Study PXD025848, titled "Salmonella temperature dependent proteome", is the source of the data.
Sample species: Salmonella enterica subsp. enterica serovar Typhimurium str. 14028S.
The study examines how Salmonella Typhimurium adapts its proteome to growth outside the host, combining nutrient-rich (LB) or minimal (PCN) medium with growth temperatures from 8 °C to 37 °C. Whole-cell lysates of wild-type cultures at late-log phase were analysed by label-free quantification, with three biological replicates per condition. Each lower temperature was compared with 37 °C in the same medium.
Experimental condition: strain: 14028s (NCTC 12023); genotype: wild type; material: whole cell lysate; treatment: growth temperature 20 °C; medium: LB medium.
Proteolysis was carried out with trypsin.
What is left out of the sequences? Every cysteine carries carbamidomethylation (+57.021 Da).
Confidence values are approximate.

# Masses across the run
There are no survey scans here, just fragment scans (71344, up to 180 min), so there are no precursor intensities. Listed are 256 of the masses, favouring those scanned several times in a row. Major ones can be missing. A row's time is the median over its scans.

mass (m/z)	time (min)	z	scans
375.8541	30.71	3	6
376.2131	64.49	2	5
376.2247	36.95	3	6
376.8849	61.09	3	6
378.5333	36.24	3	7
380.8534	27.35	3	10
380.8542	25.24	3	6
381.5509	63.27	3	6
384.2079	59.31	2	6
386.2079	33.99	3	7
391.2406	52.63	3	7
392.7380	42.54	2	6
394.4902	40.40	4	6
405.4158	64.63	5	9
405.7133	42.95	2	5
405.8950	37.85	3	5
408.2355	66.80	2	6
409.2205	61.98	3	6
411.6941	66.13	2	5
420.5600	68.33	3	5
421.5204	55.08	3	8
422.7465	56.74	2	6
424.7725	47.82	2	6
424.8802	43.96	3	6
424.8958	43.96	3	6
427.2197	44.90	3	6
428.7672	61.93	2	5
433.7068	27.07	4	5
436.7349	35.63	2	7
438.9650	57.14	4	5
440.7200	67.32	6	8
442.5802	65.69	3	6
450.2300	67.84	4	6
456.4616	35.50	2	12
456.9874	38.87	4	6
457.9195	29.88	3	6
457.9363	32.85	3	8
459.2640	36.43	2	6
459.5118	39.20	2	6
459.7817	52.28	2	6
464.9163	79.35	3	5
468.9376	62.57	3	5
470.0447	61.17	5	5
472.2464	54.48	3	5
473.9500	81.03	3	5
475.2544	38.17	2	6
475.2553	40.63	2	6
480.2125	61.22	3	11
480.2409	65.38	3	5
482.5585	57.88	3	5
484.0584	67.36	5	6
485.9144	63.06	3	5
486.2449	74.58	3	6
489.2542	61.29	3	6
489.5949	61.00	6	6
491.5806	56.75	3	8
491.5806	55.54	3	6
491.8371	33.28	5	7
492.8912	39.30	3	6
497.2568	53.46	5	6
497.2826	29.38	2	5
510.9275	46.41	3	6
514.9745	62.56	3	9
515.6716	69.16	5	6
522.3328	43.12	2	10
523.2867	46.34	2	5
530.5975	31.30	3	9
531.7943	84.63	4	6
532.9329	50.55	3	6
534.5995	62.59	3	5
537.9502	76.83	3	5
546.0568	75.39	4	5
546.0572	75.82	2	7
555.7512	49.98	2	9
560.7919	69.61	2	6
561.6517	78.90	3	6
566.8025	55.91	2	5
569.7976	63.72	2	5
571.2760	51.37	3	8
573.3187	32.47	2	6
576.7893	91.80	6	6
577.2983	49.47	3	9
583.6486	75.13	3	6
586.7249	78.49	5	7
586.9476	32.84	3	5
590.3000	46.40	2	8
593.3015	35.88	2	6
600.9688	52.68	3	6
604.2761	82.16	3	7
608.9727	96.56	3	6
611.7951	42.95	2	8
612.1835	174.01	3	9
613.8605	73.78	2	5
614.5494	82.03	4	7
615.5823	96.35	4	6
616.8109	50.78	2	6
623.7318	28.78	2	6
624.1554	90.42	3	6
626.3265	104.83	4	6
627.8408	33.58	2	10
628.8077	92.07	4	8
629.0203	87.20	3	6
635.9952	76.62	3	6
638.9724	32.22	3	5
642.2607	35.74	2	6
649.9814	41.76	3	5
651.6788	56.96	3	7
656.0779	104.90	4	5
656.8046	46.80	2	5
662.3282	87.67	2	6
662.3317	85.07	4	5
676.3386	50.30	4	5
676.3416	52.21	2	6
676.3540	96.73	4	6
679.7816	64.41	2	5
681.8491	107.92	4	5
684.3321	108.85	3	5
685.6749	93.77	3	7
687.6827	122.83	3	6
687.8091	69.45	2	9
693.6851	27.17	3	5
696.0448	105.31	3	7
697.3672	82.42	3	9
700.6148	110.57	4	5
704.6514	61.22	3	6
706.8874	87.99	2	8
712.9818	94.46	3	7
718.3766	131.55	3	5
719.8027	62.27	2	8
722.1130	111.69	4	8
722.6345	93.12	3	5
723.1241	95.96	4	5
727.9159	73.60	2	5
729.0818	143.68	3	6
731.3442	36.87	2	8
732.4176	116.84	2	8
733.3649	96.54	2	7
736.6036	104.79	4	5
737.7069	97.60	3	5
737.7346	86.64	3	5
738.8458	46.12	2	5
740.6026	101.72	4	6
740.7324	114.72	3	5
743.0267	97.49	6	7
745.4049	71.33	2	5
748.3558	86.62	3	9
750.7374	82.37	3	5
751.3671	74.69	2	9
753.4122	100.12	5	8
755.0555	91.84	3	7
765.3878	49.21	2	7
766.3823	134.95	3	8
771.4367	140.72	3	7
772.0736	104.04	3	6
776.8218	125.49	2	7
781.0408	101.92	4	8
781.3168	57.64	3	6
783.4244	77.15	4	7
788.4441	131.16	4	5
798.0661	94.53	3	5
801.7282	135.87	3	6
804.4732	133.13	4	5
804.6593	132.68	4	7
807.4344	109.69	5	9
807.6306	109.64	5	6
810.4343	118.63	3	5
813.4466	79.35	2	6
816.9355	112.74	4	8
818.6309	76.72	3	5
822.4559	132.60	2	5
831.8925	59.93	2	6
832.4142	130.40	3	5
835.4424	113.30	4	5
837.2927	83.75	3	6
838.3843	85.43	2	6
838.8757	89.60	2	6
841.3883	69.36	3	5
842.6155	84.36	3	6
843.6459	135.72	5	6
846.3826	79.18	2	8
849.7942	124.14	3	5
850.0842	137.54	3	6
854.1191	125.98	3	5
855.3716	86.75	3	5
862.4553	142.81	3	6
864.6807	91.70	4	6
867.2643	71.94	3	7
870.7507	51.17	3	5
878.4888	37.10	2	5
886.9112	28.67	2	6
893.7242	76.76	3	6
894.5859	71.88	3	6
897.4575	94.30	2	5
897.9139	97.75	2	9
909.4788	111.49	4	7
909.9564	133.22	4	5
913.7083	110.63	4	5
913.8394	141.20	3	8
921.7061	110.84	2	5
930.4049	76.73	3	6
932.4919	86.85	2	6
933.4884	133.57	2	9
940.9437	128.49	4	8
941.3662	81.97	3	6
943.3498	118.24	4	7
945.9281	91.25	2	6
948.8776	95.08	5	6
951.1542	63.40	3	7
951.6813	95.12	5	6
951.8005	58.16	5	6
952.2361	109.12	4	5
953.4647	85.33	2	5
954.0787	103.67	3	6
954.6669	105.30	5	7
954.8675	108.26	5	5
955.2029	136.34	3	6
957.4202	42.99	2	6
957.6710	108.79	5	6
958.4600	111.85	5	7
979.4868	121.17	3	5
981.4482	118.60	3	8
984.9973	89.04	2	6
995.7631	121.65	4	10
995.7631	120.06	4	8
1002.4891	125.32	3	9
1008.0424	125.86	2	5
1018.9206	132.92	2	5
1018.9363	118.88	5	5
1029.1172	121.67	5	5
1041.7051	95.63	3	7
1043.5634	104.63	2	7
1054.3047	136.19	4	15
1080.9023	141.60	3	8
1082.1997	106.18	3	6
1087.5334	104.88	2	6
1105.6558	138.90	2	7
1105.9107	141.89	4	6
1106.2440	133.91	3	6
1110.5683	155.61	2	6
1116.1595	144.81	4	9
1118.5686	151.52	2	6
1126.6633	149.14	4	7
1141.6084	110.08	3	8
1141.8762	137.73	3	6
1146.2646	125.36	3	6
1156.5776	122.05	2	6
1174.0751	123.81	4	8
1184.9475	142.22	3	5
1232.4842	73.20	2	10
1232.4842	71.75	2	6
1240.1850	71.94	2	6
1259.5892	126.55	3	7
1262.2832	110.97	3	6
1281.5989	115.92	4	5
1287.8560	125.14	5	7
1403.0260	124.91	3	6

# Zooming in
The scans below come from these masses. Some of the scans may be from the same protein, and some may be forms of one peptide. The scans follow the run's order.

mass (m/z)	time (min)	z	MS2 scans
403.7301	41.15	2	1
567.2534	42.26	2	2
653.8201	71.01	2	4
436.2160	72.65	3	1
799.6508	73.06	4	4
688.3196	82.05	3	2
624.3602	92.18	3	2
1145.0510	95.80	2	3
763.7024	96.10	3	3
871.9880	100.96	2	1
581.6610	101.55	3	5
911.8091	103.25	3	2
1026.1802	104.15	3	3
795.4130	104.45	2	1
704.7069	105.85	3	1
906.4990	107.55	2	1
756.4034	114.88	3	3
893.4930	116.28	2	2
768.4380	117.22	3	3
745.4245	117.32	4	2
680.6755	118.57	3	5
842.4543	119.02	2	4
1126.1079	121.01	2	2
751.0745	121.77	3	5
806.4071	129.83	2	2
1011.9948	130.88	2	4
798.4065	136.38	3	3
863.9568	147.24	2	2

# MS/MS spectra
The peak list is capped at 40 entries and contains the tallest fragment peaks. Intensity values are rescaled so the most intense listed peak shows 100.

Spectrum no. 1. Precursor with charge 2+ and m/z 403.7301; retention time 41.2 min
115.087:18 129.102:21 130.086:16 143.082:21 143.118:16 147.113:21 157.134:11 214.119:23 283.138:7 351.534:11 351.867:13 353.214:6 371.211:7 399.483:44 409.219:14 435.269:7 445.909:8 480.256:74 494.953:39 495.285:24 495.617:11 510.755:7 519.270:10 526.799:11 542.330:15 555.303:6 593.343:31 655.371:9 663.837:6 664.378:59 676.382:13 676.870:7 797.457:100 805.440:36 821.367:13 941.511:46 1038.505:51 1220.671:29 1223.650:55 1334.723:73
Call: AAAIAYAR [0.95]
Protein: Uncharacterized oxidoreductase YghA (yghA, A0A0F6B6S9)
Labelled peaks: {"115.087": "a2", "143.082": "b2", "214.119": "b3", "409.219": "y3", "480.256": "y4", "593.343": "y5", "664.378": "y6"}

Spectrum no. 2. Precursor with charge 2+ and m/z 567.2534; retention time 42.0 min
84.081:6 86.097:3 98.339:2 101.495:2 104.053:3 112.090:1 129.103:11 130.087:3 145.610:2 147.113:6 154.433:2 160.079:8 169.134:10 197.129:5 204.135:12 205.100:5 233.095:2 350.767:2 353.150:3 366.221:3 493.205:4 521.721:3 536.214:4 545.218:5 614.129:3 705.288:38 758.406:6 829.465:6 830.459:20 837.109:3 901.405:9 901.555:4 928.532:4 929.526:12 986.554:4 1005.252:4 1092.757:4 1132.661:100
Call: MTPVPDCGEK [0.90]
Protein: Uncharacterized oxidoreductase YghA (yghA, A0A0F6B6S9)
Labelled peaks: {"84.081": "immonium K-17", "104.053": "immonium M", "129.103": "y1-18", "130.087": "y1-17", "147.113": "y1", "205.100": "a2", "233.095": "b2", "353.150": "y6^2", "493.205": "y4", "705.288": "y6", "901.405": "y8"}

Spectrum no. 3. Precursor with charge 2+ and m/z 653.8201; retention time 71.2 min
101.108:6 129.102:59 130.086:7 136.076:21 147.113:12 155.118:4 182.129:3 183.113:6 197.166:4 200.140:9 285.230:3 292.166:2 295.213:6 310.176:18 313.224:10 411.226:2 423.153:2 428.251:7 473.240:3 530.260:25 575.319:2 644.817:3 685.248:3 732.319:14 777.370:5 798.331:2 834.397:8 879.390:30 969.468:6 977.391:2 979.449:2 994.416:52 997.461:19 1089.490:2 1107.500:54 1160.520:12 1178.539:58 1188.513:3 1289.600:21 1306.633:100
Call: KAIDFSDGYYK [0.99]
Protein: Glutamine-binding periplasmic protein (glnH, A0A0F6AYY7)
Labelled peaks: {"101.108": "a1", "129.102": "y1-18", "130.086": "y1-17", "136.076": "immonium Y", "147.113": "y1", "182.129": "b2-18", "183.113": "b2-17", "200.140": "b2", "285.230": "a3", "292.166": "y2-18", "295.213": "b3-18", "310.176": "y2", "313.224": "b3", "411.226": "b4-17", "423.153": "internal SDGY", "428.251": "b4", "473.240": "y3", "530.260": "y4", "575.319": "b5", "644.817": "p-18^2", "732.319": "y6", "777.370": "b7", "834.397": "b8", "879.390": "y7", "969.468": "a9", "977.391": "y8-17", "979.449": "b9-18", "994.416": "y8", "997.461": "b9", "1089.490": "y9-18", "1107.500": "y9", "1160.520": "b10", "1178.539": "y10", "1306.633": "p"}

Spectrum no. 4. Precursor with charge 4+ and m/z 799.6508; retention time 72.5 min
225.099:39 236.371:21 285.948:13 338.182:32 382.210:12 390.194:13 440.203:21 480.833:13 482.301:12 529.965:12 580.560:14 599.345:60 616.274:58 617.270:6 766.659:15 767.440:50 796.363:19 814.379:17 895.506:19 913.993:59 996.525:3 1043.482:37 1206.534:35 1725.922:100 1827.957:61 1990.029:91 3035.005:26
Call: SHLYDPTTQYYTGEYPKQKQPAPGVQAK [0.90]
Protein: Uncharacterized oxidoreductase YghA (yghA, A0A0F6B6S9)
Labelled peaks: {"225.099": "b2", "338.182": "b3", "382.210": "internal PGVQ", "599.345": "y6", "616.274": "b5", "767.440": "y8", "796.363": "b7-18", "814.379": "b7", "895.506": "y9", "913.993": "y17^2", "1043.482": "b9", "1206.534": "b10", "1725.922": "y16", "1990.029": "y18"}

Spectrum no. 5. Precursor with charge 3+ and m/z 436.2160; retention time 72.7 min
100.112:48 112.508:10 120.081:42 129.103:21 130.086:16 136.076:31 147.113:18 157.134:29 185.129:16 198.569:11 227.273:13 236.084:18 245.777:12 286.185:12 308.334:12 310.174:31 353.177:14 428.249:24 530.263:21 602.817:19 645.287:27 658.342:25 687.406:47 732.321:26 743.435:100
The same neutral mass as scan 3, at another charge. Shared peaks include scan 3's b4, y1, y2, y4 and y6.
Call: KAIDFSDGYYK [0.99]
Protein: Glutamine-binding periplasmic protein (glnH, A0A0F6AYY7)
Labelled peaks: {"120.081": "immonium F", "129.103": "y1-18", "130.086": "y1-17", "136.076": "immonium Y", "147.113": "y1", "310.174": "y2", "428.249": "b4", "530.263": "y4", "645.287": "y5", "732.321": "y6"}

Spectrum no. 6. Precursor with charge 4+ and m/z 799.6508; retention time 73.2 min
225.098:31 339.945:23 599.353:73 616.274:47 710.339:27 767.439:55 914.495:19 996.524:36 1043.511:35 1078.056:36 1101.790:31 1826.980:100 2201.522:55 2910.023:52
The same precursor as scan 4. Shared peaks include scan 4's b2, b5, y6 and y8.
Call: SHLYDPTTQYYTGEYPKQKQPAPGVQAK [0.60]; else something unlisted [0.40]
Protein: Uncharacterized oxidoreductase YghA (yghA, A0A0F6B6S9), if the peptide is right
Labelled peaks: {"225.098": "b2", "599.353": "y6", "616.274": "b5", "767.439": "y8", "1826.980": "y17"}

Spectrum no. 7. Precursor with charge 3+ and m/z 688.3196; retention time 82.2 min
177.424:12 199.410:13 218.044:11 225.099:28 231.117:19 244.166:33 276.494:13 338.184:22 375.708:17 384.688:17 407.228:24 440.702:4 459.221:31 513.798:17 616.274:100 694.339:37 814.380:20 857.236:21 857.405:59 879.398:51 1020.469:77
Against scan 4, the neutral mass is about 1132.64 Da lighter. Shared peaks include scan 4's b2, b3, b5 and b7. Moved by the same mass: that scan's y18 to 857.405 (y7 here).
Call: SHLYDPTTQYYTGEYPK [0.99]
Protein: Uncharacterized oxidoreductase YghA (yghA, A0A0F6B6S9)
Labelled peaks: {"225.099": "b2", "244.166": "y2", "338.184": "b3", "407.228": "y3", "616.274": "b5", "694.339": "y6", "814.380": "b7", "857.405": "y7", "1020.469": "y8"}

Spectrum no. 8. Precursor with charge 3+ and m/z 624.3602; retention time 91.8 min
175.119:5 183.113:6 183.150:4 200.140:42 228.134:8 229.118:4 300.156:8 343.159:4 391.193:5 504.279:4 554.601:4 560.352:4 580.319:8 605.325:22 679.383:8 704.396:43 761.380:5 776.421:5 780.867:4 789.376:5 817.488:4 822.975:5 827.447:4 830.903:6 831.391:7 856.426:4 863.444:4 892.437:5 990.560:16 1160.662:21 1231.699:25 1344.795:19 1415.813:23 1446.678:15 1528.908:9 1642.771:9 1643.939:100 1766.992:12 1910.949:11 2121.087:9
Call: NIDLALAGITITDERKK [0.99]
Protein: Glutamine-binding periplasmic protein (glnH, A0A0F6AYY7)
Labelled peaks: {"200.140": "a2", "228.134": "b2", "229.118": "internal ID", "300.156": "internal DLA", "343.159": "b3", "560.352": "y4", "776.421": "y6", "990.560": "y8", "1160.662": "y10", "1231.699": "y11", "1344.795": "y12", "1415.813": "y13", "1528.908": "y14", "1643.939": "y15"}

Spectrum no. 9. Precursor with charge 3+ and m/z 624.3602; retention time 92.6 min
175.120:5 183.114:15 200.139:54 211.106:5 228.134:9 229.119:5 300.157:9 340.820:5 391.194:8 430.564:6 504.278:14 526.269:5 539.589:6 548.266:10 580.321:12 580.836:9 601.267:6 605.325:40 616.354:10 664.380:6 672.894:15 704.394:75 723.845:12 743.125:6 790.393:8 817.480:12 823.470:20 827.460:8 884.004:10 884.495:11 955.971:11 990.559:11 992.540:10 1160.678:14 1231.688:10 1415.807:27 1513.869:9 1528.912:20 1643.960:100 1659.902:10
The same precursor as scan 8. Shared peaks include that scan's b2, y8, y10, y11, y13, y14 and y15.
Call: NIDLALAGITITDERKK [0.90]
Protein: Glutamine-binding periplasmic protein (glnH, A0A0F6AYY7)
Labelled peaks: {"200.139": "a2", "211.106": "b2-17", "228.134": "b2", "229.119": "internal ID", "300.157": "internal DLA", "580.836": "y10^2", "616.354": "y11^2", "664.380": "y12-17^2", "672.894": "y12^2", "990.559": "y8", "1160.678": "y10", "1231.688": "y11", "1415.807": "y13", "1528.912": "y14", "1643.960": "y15"}

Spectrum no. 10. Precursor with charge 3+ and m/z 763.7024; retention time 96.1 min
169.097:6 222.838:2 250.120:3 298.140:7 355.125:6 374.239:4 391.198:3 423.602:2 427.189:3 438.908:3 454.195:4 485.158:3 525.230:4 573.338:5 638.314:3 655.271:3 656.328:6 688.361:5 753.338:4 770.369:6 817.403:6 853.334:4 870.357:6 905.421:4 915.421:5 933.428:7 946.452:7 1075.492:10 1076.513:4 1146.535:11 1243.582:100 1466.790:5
Call: EGADVAINYLPAEEEDAQQVK [0.99]
Protein: Uncharacterized oxidoreductase YghA (yghA, A0A0F6B6S9)
Labelled peaks: {"169.097": "internal PA", "298.140": "internal PAE", "355.125": "b4-18", "374.239": "y3", "391.198": "internal INY", "454.195": "b5-18", "525.230": "b6-18", "573.338": "y5", "638.314": "b7-18", "656.328": "b7", "688.361": "y6", "753.338": "b8-17", "770.369": "b8", "817.403": "y7", "915.421": "b9-18", "933.428": "b9", "946.452": "y8", "1075.492": "y9", "1146.535": "y10", "1243.582": "y11"}

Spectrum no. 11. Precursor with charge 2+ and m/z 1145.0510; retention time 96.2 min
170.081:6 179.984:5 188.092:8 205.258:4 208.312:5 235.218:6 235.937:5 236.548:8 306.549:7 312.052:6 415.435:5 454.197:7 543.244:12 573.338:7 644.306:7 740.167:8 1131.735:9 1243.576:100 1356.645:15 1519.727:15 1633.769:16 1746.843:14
Call: EGADVAINYLPAEEEDAQQVK [0.90]
Protein: Uncharacterized oxidoreductase YghA (yghA, A0A0F6B6S9)
Labelled peaks: {"454.197": "b5-18", "543.244": "b6", "573.338": "y5", "1243.576": "y11", "1356.645": "y12", "1519.727": "y13", "1633.769": "y14", "1746.843": "y15"}

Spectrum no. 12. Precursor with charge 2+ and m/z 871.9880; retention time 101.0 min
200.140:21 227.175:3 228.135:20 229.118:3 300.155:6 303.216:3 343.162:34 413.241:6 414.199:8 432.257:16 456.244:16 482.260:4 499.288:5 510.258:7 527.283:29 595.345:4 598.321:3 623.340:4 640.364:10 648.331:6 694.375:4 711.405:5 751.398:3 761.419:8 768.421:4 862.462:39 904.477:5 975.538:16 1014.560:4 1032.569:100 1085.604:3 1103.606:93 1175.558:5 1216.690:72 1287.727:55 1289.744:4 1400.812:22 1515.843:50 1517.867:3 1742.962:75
Against scan 8, the neutral mass is about 128.10 Da lighter. Shared peaks include scan 8's b2 and b3. Shifted by that mass: scan 8's y4 to 432.257 (y3 here), y6 to 648.331 (y5 here), y8 to 862.462 (y7 here), y10 to 1032.569 (y9 here), y11 to 1103.606 (y10 here).
Call: NIDLALAGITITDERK [0.99]
Protein: Glutamine-binding periplasmic protein (glnH, A0A0F6AYY7)
Labelled peaks: {"200.140": "a2", "228.135": "b2", "229.118": "internal ID", "300.155": "internal DLA", "303.216": "y2", "343.162": "b3", "413.241": "internal IDLA", "432.257": "y3", "456.244": "b4", "499.288": "a5", "510.258": "b5-17", "527.283": "b5", "623.340": "b6-17", "640.364": "b6", "648.331": "y5", "694.375": "b7-17", "711.405": "b7", "751.398": "b8-17", "761.419": "y6", "768.421": "b8", "862.462": "y7", "1014.560": "y9-18", "1032.569": "y9", "1085.604": "y10-18", "1103.606": "y10", "1216.690": "y11", "1287.727": "y12", "1400.812": "y13", "1515.843": "y14", "1742.962": "p"}

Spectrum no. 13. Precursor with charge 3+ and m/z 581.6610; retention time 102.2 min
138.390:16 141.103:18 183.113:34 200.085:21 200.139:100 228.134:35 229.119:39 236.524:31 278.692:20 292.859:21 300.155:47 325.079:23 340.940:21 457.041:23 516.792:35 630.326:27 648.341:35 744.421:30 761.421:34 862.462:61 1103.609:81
Same neutral mass as scan 12, at another charge. Shared peaks include scan 12's b2, y5, y6, y7 and y10.
Call: NIDLALAGITITDERK [0.90]
Protein: Glutamine-binding periplasmic protein (glnH, A0A0F6AYY7)
Labelled peaks: {"200.139": "a2", "228.134": "b2", "229.119": "internal ID", "300.155": "internal DLA", "516.792": "y9^2", "630.326": "y5-18", "648.341": "y5", "761.421": "y6", "862.462": "y7", "1103.609": "y10"}

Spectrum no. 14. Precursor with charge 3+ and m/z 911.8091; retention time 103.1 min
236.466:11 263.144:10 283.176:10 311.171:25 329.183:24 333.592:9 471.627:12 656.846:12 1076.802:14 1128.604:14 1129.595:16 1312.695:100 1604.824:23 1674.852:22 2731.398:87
Call: GASIITTSSIQAYQPSPHLLDYAATK [0.60]; else something unlisted [0.40]
Protein: Uncharacterized oxidoreductase YghA (yghA, A0A0F6B6S9), if the peptide is right
Labelled peaks: {"311.171": "b4-18", "329.183": "b4", "656.846": "y12^2", "1128.604": "y10", "1312.695": "y12", "1674.852": "y15"}

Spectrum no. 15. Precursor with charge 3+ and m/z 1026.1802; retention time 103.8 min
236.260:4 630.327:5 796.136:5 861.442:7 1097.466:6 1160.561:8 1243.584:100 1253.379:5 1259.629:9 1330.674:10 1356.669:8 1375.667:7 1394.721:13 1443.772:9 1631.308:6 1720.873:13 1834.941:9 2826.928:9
Against scan 11, this peptide measures about 787.43 Da heavier. Recurring here: scan 11's y11 and y12. Moved by the same mass: scan 11's b6 to 1330.674 (b14 here).
Call: AAAIAYAREGADVAINYLPAEEEDAQQVK [0.90]
Protein: Uncharacterized oxidoreductase YghA (yghA, A0A0F6B6S9)
Labelled peaks: {"630.327": "b13^2", "1160.561": "b12", "1243.584": "y11", "1259.629": "b13", "1330.674": "b14", "1356.669": "y12", "1375.667": "y25^2", "1443.772": "b15", "1720.873": "b17"}

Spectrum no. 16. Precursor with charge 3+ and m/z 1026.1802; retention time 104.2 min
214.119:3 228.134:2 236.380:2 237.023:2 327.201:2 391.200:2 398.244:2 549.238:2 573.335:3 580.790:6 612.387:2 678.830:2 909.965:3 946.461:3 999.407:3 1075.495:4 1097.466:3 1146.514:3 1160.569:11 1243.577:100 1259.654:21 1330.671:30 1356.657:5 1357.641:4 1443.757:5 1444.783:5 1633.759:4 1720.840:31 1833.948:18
The same precursor as scan 15 and at about the same time. The peaks in common include that scan's b12, b13, b14, b15, b17, y11 and y12.
Call: AAAIAYAREGADVAINYLPAEEEDAQQVK [0.90]
Protein: Uncharacterized oxidoreductase YghA (yghA, A0A0F6B6S9)
Labelled peaks: {"214.119": "b3", "228.134": "internal IN", "327.201": "b4", "391.200": "internal INY", "398.244": "b5", "573.335": "y5", "580.790": "b12^2", "678.830": "y12^2", "946.461": "y8", "1075.495": "y9", "1146.514": "y10", "1160.569": "b12", "1243.577": "y11", "1259.654": "b13", "1330.671": "b14", "1356.657": "y12", "1443.757": "b15", "1633.759": "y14", "1720.840": "b17", "1833.948": "b18"}

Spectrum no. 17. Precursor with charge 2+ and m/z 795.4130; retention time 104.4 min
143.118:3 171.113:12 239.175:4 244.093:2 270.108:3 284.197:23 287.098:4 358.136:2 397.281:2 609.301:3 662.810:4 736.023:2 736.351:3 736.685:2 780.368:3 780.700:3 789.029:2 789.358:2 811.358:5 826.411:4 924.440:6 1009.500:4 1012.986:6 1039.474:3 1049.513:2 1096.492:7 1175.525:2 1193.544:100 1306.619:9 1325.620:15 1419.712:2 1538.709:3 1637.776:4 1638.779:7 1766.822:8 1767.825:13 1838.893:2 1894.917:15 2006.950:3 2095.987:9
Call: AVLLPGDLSDESFAR [0.99]
Protein: Uncharacterized oxidoreductase YghA (yghA, A0A0F6B6S9)
Labelled peaks: {"143.118": "a2", "171.113": "b2", "270.108": "internal PGD", "284.197": "b3", "397.281": "b4", "609.301": "y5", "811.358": "y7", "924.440": "y8", "1039.474": "y9", "1096.492": "y10", "1175.525": "y11-18", "1193.544": "y11", "1306.619": "y12", "1419.712": "y13"}

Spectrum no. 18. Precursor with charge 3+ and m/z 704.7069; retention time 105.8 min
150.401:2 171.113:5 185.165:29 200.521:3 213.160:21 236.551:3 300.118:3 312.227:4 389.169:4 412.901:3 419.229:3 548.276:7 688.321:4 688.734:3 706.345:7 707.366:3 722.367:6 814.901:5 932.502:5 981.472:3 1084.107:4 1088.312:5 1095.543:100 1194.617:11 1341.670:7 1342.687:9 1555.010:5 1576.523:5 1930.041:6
Call: LVVATDTAFVPFEFKQGDK [0.90]
Protein: Glutamine-binding periplasmic protein (glnH, A0A0F6AYY7)
Labelled peaks: {"171.113": "internal VA", "185.165": "a2", "213.160": "b2", "312.227": "b3", "389.169": "internal ATDT", "419.229": "internal TAFV", "548.276": "y9^2", "814.901": "y14^2", "981.472": "y8-17", "1095.543": "y9", "1194.617": "y10", "1341.670": "y11"}

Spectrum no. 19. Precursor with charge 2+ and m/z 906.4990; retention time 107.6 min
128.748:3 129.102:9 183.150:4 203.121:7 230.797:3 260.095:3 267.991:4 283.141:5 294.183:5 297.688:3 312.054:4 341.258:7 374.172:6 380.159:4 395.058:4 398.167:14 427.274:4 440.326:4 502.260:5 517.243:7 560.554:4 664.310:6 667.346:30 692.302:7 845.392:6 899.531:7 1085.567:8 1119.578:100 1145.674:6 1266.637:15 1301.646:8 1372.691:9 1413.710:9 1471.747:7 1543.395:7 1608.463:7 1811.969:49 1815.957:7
Call: KLVVATDTAFVPFEFK [0.90]
Protein: Glutamine-binding periplasmic protein (glnH, A0A0F6AYY7)
Labelled peaks: {"129.102": "y1-18", "294.183": "y2", "341.258": "b3", "374.172": "internal PFE", "440.326": "b4", "667.346": "y5", "899.531": "b9", "1085.567": "y9", "1145.674": "b11", "1301.646": "y11", "1372.691": "y12", "1471.747": "y13"}

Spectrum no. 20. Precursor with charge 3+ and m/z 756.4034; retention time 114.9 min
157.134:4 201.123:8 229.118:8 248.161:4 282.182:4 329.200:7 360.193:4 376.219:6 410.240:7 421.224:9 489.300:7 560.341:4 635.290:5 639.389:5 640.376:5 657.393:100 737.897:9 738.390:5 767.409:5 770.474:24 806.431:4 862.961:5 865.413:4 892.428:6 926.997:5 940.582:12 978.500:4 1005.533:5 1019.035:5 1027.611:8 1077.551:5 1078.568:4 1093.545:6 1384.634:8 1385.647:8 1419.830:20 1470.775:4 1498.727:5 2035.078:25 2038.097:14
Call: LDYTLKPM[Oxidation]DFSGIIPALQTK [0.99]
Protein: Glutamine-binding periplasmic protein (glnH, A0A0F6AYY7)
Labelled peaks: {"201.123": "a2", "229.118": "b2", "248.161": "y2", "282.182": "internal IPA", "329.200": "y6^2", "376.219": "y3", "410.240": "internal PALQ", "489.300": "y4", "560.341": "y5", "639.389": "y6-18", "640.376": "y6-17", "657.393": "y6", "767.409": "y14^2", "770.474": "y7", "940.582": "y9", "978.500": "b8", "1027.611": "y10", "1077.551": "y19^2", "1093.545": "b9", "1384.634": "b12", "1385.647": "b12 M+1"}

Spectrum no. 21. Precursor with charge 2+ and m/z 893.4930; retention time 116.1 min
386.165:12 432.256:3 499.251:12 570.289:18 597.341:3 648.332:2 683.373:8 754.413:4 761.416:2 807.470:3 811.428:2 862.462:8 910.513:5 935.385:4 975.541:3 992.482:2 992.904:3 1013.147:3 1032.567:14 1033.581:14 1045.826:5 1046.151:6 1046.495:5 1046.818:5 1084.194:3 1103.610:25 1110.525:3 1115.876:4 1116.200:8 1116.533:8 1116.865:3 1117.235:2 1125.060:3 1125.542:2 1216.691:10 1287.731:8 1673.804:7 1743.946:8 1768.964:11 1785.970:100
Compared with scan 12, the neutral mass is about 43.01 Da heavier. Shared peaks include scan 12's y3, y5, y6, y7, y9, y10, y11 and y12. Shifted by that mass: scan 12's b3 to 386.165, b4 to 499.251, b5 to 570.289, b6 to 683.373, b7 to 754.413.
Call: [Carbamyl]-NIDLALAGITITDERK [0.90]
Protein: Glutamine-binding periplasmic protein (glnH, A0A0F6AYY7)
Labelled peaks: {"386.165": "b3", "432.256": "y3", "499.251": "b4", "570.289": "b5", "648.332": "y5", "683.373": "b6", "754.413": "b7", "761.416": "y6", "811.428": "b8", "862.462": "y7", "975.541": "y8", "1032.567": "y9", "1103.610": "y10", "1216.691": "y11", "1287.731": "y12", "1785.970": "p"}

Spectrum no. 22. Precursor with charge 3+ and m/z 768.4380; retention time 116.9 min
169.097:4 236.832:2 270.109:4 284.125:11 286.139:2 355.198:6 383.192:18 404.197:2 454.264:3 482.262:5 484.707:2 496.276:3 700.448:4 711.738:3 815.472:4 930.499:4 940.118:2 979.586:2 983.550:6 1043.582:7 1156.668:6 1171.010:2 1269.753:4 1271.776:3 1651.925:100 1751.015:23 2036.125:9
Call: GLPADVVPGDILLLDDGRVQLK [0.90]
Protein: Pyruvate kinase II (pykA, Q8ZNW0)
Labelled peaks: {"169.097": "internal PA", "270.109": "internal PGD", "284.125": "internal PAD", "286.139": "internal ADV", "383.192": "internal PADV", "482.262": "internal PADVV", "496.276": "internal PGDIL", "700.448": "y6", "711.738": "y20^3", "815.472": "y7", "930.499": "y8", "1043.582": "y9", "1156.668": "y10", "1269.753": "y11", "1651.925": "y15", "1751.015": "y16", "2036.125": "y19"}

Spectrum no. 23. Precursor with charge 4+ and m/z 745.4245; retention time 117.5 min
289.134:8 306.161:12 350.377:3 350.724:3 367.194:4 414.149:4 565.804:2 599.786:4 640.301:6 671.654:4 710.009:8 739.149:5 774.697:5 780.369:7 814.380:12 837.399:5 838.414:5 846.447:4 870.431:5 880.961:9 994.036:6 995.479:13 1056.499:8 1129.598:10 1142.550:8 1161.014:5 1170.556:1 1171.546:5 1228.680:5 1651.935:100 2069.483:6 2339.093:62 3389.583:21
Call: no peptide assigned

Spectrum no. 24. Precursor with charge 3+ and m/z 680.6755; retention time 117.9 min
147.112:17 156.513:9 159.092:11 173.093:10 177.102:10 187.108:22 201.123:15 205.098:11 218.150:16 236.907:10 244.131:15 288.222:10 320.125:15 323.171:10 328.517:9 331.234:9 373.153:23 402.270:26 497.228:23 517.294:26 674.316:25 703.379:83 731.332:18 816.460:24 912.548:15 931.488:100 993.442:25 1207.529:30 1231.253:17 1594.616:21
Call: QGDKYVGFDVDLWDAIAK [0.90]
Protein: Glutamine-binding periplasmic protein (glnH, A0A0F6AYY7)
Labelled peaks: {"147.112": "y1", "159.092": "immonium W", "177.102": "internal GF-28", "201.123": "y2-17", "205.098": "internal GF", "218.150": "y2", "244.131": "internal DK", "320.125": "internal GFD", "331.234": "y3", "373.153": "internal WDA", "402.270": "y4", "517.294": "y5", "674.316": "b6-17", "703.379": "y6", "731.332": "b7-17", "816.460": "y7", "931.488": "y8", "1207.529": "b11-17"}

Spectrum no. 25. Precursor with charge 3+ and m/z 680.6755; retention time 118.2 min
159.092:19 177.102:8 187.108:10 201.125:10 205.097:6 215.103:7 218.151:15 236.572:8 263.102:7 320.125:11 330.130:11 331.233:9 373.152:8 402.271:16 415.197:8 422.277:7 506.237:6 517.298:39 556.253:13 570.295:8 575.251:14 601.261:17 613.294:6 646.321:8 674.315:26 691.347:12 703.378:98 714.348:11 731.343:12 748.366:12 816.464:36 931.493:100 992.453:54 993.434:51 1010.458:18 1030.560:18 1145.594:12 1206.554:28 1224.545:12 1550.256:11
Same precursor as scan 24 and at about the same time. The peaks in common include that scan's y2, y3, y4, y5, y6, y7 and y8.
Call: QGDKYVGFDVDLWDAIAK [0.99]
Protein: Glutamine-binding periplasmic protein (glnH, A0A0F6AYY7)
Labelled peaks: {"159.092": "immonium W", "177.102": "internal GF-28", "187.108": "internal DV-28", "201.125": "y2-17", "205.097": "internal GF", "215.103": "internal DV", "218.151": "y2", "263.102": "internal FD", "320.125": "internal GFD", "330.130": "internal DVD", "331.233": "y3", "373.152": "internal WDA", "402.271": "y4", "415.197": "internal DLW", "517.298": "y5", "575.251": "b5-17", "674.315": "b6-17", "691.347": "b6", "703.378": "y6", "731.343": "b7-17", "748.366": "b7", "816.464": "y7", "931.493": "y8", "992.453": "b9-18", "993.434": "b9-17", "1010.458": "b9", "1030.560": "y9", "1145.594": "y10", "1206.554": "b11-18", "1224.545": "b11"}

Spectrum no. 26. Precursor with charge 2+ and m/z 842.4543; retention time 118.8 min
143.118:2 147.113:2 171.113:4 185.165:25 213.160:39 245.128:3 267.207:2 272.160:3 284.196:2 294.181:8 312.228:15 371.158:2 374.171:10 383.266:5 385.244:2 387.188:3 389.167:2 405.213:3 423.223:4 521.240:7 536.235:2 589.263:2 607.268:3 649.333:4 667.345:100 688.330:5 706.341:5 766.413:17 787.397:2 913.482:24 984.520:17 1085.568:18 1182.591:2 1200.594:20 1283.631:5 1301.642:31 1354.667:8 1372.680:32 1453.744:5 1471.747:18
Relative to scan 19, the neutral mass is about 128.09 Da lighter. Recurring here: that scan's y2, y5, y9, y11, y12 and y13. Moved by the same mass: that scan's b4 to 312.228 (b3 here).
Call: LVVATDTAFVPFEFK [0.99]
Protein: Glutamine-binding periplasmic protein (glnH, A0A0F6AYY7)
Labelled peaks: {"143.118": "internal VA-28", "147.113": "y1", "171.113": "internal VA", "185.165": "a2", "213.160": "b2", "245.128": "internal PF", "272.160": "internal VAT", "294.181": "y2", "312.228": "b3", "374.171": "internal PFE", "383.266": "b4", "387.188": "internal VATD", "389.167": "internal ATDT", "405.213": "y3-18", "423.223": "y3", "521.240": "internal PFEF", "649.333": "y5-18", "667.345": "y5", "766.413": "y6", "913.482": "y7", "984.520": "y8", "1085.568": "y9", "1182.591": "y10-18", "1200.594": "y10", "1283.631": "y11-18", "1301.642": "y11", "1354.667": "y12-18", "1372.680": "y12", "1453.744": "y13-18", "1471.747": "y13"}

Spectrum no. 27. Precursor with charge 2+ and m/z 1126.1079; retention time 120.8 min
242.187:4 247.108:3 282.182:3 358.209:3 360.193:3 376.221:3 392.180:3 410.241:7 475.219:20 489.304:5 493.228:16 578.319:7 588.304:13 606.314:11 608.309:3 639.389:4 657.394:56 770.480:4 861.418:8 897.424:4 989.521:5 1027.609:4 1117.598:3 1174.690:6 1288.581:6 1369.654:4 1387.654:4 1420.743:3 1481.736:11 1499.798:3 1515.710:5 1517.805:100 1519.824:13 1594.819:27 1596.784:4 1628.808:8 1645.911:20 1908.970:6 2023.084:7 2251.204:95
Relative to scan 20, this peptide measures about 15.99 Da lighter. The peaks in common include scan 20's y3, y4, y6, y7 and y10.
Call: LDYTLKPMDFSGIIPALQTK [0.99]
Protein: Glutamine-binding periplasmic protein (glnH, A0A0F6AYY7)
Labelled peaks: {"242.187": "internal LK", "282.182": "internal IPA", "358.209": "y3-18", "376.221": "y3", "392.180": "b3", "410.241": "internal PALQ", "475.219": "b4-18", "489.304": "y4", "493.228": "b4", "578.319": "a5", "588.304": "b5-18", "606.314": "b5", "639.389": "y6-18", "657.394": "y6", "770.480": "y7", "1027.609": "y10", "1117.598": "p-17^2", "1174.690": "y11", "1420.743": "y13", "1481.736": "b13", "1499.798": "y14-18", "1517.805": "y14", "1594.819": "b14", "1645.911": "y15", "2023.084": "y18", "2251.204": "p"}
Likely also present: TGNAPAILQVYEVGTATMMASK, 2+, precursor 1127.07. Ions: y9 897.424, y13 1387.654, y14 1515.710, y15 1628.808

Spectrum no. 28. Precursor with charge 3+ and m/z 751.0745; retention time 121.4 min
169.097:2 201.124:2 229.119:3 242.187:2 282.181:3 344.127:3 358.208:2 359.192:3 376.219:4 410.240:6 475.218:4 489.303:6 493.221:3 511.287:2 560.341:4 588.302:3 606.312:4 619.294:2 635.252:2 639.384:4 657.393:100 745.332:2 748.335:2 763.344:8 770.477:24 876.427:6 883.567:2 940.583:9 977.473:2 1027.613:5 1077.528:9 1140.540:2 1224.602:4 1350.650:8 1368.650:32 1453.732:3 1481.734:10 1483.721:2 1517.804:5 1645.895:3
Same neutral mass as scan 27, at another charge. Recurring here: that scan's b13, y3, y4, y6, y7, y10, y14 and y15.
Call: LDYTLKPMDFSGIIPALQTK [0.99]
Protein: Glutamine-binding periplasmic protein (glnH, A0A0F6AYY7)
Labelled peaks: {"169.097": "internal PA", "201.124": "a2", "229.119": "b2", "242.187": "internal LK", "282.181": "internal IPA", "344.127": "internal PMD", "358.208": "y3-18", "359.192": "y3-17", "376.219": "y3", "410.240": "internal PALQ", "475.218": "b4-18", "489.303": "y4", "511.287": "internal PALQT", "560.341": "y5", "588.302": "b5-18", "606.312": "b5", "635.252": "internal PMDFSG", "639.384": "y6-18", "657.393": "y6", "770.477": "y7", "883.567": "y8", "940.583": "y9", "1027.613": "y10", "1077.528": "b9", "1224.602": "b10", "1350.650": "b12-18", "1368.650": "b12", "1453.732": "a13", "1481.734": "b13", "1517.804": "y14", "1645.895": "y15"}

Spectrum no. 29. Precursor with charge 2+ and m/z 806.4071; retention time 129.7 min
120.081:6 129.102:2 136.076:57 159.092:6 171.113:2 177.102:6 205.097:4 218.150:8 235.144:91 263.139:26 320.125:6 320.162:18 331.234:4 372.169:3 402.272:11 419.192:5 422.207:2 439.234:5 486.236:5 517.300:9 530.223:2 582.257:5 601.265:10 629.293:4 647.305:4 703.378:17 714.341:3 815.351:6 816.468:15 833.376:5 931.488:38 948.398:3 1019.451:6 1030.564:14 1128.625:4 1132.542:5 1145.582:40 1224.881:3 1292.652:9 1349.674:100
Against scan 24, this peptide measures about 428.21 Da lighter. Shared peaks include that scan's y2, y3, y4, y5, y6, y7 and y8.
Call: YVGFDVDLWDAIAK [0.99]
Protein: Glutamine-binding periplasmic protein (glnH, A0A0F6AYY7)
Labelled peaks: {"120.081": "immonium F", "129.102": "y1-18", "136.076": "immonium Y", "159.092": "immonium W", "177.102": "internal GF-28", "205.097": "internal GF", "218.150": "y2", "235.144": "a2", "263.139": "b2", "320.125": "internal GFD", "320.162": "b3", "331.234": "y3", "402.272": "y4", "419.192": "internal VGFD", "486.236": "internal LWDA", "517.300": "y5", "530.223": "internal DLWD", "582.257": "b5", "703.378": "y6", "816.468": "y7", "931.488": "y8", "1030.564": "y9", "1145.582": "y10", "1292.652": "y11", "1349.674": "y12"}

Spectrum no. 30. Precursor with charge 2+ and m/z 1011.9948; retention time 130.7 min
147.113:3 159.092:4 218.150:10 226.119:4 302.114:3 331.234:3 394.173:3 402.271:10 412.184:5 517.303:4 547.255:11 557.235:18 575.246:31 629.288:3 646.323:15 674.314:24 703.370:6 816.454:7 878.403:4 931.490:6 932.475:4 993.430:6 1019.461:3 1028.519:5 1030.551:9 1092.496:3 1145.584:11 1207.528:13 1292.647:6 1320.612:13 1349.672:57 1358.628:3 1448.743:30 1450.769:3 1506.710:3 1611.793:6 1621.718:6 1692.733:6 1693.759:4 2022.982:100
Relative to scan 24, the neutral mass is about 17.03 Da lighter. Shared peaks include that scan's y1, y2, y3, y4, y5, y6, y7 and y8.
Call: [Gln->pyro-Glu]-QGDKYVGFDVDLWDAIAK [0.99]
Protein: Glutamine-binding periplasmic protein (glnH, A0A0F6AYY7)
Labelled peaks: {"147.113": "y1", "159.092": "immonium W", "218.150": "y2", "302.114": "internal WD", "331.234": "y3", "394.173": "b4-18", "402.271": "y4", "412.184": "b4", "517.303": "y5", "547.255": "a5", "557.235": "b5-18", "575.246": "b5", "646.323": "a6", "674.314": "b6", "703.370": "y6", "816.454": "y7", "878.403": "b8", "931.490": "y8", "993.430": "b9", "1030.551": "y9", "1092.496": "b10", "1145.584": "y10", "1207.528": "b11", "1292.647": "y11", "1320.612": "b12", "1349.672": "y12", "1448.743": "y13", "1611.793": "y14", "1621.718": "b14", "2022.982": "p"}

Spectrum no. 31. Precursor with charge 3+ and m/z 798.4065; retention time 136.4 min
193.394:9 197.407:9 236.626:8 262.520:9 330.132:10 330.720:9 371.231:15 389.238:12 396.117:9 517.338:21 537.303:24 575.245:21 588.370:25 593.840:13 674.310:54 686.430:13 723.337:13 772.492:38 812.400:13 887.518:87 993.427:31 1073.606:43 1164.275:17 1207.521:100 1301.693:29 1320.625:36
Compared with scan 30, the neutral mass is about 370.22 Da heavier. Shared peaks include scan 30's b5, b6, b9, b11 and b12. Moved by the same mass: that scan's y1 to 517.338 (y4 here), y2 to 588.370 (y5 here), y4 to 772.492 (y7 here), y5 to 887.518 (y8 here), y6 to 1073.606 (y9 here).
Call: [Gln->pyro-Glu]-QGDKYVGFDVDLWDAIAKELK [0.99]
Protein: Glutamine-binding periplasmic protein (glnH, A0A0F6AYY7)
Labelled peaks: {"330.132": "internal DVD", "371.231": "y3-18", "389.238": "y3", "517.338": "y4", "537.303": "y9^2", "575.245": "b5", "588.370": "y5", "593.840": "y10^2", "674.310": "b6", "772.492": "y7", "887.518": "y8", "993.427": "b9", "1073.606": "y9", "1207.521": "b11", "1301.693": "y11", "1320.625": "b12"}

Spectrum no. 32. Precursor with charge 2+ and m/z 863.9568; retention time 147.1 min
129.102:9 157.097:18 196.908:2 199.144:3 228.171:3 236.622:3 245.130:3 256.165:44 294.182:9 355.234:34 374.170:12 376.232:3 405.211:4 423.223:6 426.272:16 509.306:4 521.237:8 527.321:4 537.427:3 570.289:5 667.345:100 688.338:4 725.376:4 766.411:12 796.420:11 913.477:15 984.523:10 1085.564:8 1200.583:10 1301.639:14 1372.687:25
Against scan 26, this peptide measures about 43.01 Da heavier. The peaks in common include that scan's y5, y6, y7, y8, y9, y10, y11 and y12. Moved by the same mass: that scan's b2 to 256.165, b3 to 355.234, b4 to 426.272.
Call: [Carbamyl]-LVVATDTAFVPFEFK [0.90]
Protein: Glutamine-binding periplasmic protein (glnH, A0A0F6AYY7)
Labelled peaks: {"129.102": "a1", "157.097": "b1", "199.144": "internal VV", "228.171": "a2", "245.130": "internal PF", "256.165": "b2", "294.182": "y2", "355.234": "b3", "374.170": "internal PFE", "405.211": "y3-18", "423.223": "y3", "426.272": "b4", "509.306": "b5-18", "521.237": "internal PFEF", "527.321": "b5", "570.289": "y4", "667.345": "y5", "725.376": "b7-18", "766.411": "y6", "796.420": "b8-18", "913.477": "y7", "984.523": "y8", "1085.564": "y9", "1200.583": "y10", "1301.639": "y11", "1372.687": "y12"}

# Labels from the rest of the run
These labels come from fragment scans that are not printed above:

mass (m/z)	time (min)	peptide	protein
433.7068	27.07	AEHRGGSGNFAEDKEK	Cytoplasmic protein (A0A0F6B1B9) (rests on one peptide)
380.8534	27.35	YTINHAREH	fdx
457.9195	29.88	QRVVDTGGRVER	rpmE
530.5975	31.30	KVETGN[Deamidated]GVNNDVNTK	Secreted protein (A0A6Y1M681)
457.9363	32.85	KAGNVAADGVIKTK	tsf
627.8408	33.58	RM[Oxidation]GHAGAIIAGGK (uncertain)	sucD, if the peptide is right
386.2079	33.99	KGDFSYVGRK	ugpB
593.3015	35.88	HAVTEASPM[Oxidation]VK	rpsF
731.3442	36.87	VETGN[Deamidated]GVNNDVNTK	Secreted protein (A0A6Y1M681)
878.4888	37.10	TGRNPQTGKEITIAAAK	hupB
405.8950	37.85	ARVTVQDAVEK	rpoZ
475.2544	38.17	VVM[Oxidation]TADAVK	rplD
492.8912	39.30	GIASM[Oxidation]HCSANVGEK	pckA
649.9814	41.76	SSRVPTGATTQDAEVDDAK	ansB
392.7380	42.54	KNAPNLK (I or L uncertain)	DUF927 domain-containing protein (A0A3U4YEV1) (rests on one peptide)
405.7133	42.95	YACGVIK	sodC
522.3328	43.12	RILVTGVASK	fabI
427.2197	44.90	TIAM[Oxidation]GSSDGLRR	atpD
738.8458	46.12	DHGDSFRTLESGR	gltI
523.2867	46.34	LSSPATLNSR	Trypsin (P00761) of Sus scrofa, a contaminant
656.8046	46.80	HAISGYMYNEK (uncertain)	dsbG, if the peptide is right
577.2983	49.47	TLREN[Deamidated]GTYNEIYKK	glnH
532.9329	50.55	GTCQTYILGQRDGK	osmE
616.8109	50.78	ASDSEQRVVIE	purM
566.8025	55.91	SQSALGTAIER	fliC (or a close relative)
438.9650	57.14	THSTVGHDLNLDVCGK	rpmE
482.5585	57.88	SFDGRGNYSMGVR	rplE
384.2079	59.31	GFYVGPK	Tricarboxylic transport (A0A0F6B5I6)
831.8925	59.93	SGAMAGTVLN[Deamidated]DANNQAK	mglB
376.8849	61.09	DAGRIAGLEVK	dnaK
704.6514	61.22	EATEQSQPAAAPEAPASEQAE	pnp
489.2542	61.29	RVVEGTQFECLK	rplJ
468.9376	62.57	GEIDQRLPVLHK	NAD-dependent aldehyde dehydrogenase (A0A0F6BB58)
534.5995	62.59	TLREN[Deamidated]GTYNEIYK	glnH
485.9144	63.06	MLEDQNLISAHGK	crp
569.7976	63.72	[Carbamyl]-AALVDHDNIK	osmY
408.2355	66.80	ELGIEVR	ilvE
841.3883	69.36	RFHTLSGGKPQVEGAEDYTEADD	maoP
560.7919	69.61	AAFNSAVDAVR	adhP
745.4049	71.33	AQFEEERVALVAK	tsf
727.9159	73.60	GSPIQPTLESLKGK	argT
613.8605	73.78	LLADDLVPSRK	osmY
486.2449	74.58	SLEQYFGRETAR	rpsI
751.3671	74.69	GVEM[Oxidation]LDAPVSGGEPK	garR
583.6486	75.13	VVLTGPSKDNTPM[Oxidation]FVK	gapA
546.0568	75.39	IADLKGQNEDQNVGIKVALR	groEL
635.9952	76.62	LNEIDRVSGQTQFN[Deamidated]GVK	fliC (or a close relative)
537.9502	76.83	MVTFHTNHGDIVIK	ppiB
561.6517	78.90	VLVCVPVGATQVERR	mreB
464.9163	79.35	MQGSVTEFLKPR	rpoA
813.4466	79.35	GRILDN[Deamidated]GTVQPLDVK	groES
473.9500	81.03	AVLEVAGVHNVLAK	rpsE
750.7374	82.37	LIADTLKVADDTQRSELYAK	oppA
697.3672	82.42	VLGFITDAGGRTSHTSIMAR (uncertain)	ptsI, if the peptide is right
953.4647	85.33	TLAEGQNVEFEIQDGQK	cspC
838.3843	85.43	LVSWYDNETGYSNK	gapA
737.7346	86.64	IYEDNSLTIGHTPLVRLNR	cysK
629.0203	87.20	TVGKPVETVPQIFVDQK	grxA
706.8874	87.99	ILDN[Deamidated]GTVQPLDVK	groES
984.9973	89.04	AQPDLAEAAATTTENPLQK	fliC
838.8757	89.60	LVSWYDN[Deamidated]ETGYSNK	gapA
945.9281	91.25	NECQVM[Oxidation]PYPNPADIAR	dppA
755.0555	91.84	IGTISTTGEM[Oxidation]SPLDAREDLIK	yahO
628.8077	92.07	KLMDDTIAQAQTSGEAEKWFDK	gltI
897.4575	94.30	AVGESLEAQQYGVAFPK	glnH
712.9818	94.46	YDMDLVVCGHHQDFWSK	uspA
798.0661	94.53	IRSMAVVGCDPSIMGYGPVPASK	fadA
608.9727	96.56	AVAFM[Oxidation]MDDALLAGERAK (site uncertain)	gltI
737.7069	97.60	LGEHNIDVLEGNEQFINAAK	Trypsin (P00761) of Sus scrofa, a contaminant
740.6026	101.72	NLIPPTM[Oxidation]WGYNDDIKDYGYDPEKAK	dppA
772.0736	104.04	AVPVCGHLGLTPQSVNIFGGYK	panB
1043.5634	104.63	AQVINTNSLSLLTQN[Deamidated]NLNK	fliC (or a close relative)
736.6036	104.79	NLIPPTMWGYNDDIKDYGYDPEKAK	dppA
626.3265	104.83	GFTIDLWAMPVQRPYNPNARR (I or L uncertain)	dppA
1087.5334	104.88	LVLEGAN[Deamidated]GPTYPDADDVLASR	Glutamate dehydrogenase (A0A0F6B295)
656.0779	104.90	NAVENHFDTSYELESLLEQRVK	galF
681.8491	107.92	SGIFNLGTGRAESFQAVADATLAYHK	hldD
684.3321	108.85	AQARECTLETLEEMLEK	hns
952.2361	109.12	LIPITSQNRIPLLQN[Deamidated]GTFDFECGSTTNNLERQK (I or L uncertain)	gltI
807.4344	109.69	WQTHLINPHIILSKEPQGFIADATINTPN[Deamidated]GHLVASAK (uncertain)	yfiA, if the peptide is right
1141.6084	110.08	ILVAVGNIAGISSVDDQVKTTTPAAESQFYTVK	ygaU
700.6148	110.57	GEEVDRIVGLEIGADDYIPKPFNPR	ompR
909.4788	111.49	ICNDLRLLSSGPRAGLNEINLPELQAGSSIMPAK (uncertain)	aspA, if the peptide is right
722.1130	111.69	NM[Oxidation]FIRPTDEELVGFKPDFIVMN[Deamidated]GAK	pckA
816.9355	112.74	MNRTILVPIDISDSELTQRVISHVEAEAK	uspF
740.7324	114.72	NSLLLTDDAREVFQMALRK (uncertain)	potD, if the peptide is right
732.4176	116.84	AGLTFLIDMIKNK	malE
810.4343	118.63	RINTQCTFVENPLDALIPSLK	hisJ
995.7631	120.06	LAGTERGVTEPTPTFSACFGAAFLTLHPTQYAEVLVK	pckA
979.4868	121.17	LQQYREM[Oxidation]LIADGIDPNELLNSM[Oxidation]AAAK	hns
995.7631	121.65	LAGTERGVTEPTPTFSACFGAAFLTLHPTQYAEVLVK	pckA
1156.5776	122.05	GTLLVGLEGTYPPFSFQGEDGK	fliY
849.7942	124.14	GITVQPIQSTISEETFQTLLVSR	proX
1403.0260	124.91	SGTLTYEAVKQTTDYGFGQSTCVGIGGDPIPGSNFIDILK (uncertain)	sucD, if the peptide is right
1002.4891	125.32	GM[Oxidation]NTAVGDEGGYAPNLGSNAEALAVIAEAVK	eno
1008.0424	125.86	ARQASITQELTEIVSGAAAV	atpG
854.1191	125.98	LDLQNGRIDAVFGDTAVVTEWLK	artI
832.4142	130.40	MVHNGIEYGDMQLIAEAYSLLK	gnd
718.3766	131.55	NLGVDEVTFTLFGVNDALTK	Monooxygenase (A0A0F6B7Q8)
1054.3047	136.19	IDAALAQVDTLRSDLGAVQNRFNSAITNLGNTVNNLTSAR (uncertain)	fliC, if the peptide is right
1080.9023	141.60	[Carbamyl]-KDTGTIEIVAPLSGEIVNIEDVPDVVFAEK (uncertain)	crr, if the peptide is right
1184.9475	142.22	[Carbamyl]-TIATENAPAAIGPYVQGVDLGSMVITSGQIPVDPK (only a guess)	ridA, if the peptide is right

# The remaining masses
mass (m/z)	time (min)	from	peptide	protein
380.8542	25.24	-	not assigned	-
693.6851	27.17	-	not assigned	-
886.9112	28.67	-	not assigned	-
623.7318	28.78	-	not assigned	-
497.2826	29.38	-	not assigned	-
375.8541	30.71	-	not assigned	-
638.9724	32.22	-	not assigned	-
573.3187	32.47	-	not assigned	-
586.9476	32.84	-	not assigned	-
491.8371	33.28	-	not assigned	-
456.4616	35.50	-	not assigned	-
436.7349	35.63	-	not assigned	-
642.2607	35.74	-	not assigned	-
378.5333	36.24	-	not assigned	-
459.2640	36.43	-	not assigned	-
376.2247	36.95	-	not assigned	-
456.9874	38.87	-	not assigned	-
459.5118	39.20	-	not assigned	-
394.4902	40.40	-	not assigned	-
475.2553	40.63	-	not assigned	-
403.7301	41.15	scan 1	AAAIAYAR	yghA
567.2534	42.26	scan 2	MTPVPDCGEK	yghA
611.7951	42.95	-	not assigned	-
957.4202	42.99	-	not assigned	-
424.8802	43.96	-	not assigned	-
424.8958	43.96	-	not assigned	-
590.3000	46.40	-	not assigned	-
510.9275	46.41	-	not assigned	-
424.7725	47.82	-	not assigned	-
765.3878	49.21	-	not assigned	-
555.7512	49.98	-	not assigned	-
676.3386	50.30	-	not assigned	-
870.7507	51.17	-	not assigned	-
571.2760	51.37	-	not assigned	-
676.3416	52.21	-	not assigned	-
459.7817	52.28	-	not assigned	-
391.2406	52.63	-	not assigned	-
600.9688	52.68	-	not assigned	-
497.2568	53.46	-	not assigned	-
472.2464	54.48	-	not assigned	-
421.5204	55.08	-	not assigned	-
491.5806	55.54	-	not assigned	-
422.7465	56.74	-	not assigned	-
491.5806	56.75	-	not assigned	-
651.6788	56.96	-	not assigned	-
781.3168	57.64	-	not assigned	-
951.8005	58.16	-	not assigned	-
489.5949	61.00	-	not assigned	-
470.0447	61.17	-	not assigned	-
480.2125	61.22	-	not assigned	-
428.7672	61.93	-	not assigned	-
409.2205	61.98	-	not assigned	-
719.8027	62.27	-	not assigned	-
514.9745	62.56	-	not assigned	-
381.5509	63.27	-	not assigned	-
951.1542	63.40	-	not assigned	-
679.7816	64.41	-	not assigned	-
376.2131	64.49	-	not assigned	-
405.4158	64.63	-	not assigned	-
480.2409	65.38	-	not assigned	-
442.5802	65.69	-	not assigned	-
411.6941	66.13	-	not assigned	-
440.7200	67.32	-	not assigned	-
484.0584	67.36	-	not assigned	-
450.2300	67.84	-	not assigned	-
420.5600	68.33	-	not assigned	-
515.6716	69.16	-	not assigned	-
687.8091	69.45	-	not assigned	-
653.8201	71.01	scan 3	KAIDFSDGYYK	glnH
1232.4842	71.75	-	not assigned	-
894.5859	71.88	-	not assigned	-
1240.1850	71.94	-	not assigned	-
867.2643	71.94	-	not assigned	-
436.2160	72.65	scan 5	KAIDFSDGYYK	glnH
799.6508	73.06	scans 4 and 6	SHLYDPTTQYYTGEYPKQKQPAPGVQAK	yghA
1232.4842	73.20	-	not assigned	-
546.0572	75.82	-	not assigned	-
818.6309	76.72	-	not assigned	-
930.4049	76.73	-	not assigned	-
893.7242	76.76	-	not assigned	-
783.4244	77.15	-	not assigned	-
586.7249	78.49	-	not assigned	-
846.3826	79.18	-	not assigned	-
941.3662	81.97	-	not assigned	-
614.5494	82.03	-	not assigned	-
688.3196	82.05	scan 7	SHLYDPTTQYYTGEYPK	yghA
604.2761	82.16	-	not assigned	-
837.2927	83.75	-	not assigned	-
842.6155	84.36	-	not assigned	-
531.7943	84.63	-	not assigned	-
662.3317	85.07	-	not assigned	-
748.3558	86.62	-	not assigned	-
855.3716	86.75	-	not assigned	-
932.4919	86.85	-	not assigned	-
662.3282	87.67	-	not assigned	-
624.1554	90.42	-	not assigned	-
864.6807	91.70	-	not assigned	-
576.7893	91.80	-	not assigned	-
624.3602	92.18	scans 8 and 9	NIDLALAGITITDERKK	glnH
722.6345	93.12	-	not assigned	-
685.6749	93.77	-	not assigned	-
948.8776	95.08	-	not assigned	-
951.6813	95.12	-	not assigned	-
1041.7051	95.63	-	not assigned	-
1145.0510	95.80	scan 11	EGADVAINYLPAEEEDAQQVK	yghA
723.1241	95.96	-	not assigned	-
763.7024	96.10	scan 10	EGADVAINYLPAEEEDAQQVK	yghA
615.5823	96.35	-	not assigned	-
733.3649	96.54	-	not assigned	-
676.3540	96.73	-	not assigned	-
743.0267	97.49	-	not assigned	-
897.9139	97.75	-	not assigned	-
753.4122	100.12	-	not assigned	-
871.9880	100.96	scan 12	NIDLALAGITITDERK	glnH
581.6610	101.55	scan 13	NIDLALAGITITDERK	glnH
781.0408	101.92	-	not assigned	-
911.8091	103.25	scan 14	GASIITTSSIQAYQPSPHLLDYAATK (uncertain)	yghA, if the peptide is right
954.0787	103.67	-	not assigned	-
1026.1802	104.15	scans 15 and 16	AAAIAYAREGADVAINYLPAEEEDAQQVK	yghA
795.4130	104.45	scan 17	AVLLPGDLSDESFAR	yghA
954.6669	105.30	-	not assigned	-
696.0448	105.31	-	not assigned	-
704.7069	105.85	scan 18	LVVATDTAFVPFEFKQGDK	glnH
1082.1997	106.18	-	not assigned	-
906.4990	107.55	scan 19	KLVVATDTAFVPFEFK	glnH
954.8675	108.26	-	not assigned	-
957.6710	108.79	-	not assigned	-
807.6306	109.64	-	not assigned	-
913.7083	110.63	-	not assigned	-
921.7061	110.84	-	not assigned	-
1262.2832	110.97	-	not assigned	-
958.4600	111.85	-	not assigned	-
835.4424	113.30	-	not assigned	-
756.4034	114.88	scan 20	LDYTLKPM[Oxidation]DFSGIIPALQTK	glnH
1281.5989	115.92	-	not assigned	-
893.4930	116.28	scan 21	[Carbamyl]-NIDLALAGITITDERK	glnH
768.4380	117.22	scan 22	GLPADVVPGDILLLDDGRVQLK	pykA
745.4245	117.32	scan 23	not assigned	-
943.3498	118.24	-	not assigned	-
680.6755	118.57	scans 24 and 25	QGDKYVGFDVDLWDAIAK	glnH
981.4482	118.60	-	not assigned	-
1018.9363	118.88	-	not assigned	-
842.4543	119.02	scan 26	LVVATDTAFVPFEFK	glnH
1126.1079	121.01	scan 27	LDYTLKPMDFSGIIPALQTK	glnH
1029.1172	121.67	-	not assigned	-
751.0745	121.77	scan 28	LDYTLKPMDFSGIIPALQTK	glnH
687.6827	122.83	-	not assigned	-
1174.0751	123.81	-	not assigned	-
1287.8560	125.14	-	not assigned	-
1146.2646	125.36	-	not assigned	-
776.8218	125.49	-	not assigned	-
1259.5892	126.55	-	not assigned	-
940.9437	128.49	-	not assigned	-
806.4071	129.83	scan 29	YVGFDVDLWDAIAK	glnH
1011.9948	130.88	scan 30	[Gln->pyro-Glu]-QGDKYVGFDVDLWDAIAK	glnH
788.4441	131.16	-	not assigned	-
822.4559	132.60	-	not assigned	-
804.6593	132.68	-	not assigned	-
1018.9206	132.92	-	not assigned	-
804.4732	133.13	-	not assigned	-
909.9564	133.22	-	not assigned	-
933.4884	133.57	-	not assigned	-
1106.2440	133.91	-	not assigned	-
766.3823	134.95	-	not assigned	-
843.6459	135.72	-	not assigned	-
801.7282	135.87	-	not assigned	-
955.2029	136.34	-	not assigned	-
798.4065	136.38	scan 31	[Gln->pyro-Glu]-QGDKYVGFDVDLWDAIAKELK	glnH
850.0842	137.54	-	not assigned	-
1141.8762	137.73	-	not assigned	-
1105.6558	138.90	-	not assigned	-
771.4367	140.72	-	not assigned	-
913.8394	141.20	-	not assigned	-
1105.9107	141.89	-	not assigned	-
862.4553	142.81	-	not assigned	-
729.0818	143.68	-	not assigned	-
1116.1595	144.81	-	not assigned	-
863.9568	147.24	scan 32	[Carbamyl]-LVVATDTAFVPFEFK	glnH
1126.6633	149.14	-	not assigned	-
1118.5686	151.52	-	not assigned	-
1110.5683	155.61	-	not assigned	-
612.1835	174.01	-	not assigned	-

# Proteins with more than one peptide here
- Scans 1, 2, 4, 7, 10, 11, 15, 16 and 17: 7 peptides of Uncharacterized oxidoreductase YghA (yghA, A0A0F6B6S9). These scans cover residues 2-39, 64-92 and 102-116 of its 294 residues. Scans 6 and 14 may belong here too.
- Scans 3, 5, 8, 9, 12, 13, 18, 19, 20, 21, 24, 25, 26, 27, 28, 29, 30, 31 and 32: 10 peptides of Glutamine-binding periplasmic protein (glnH, A0A0F6AYY7). These scans cover residues 26-109 of its 248 residues.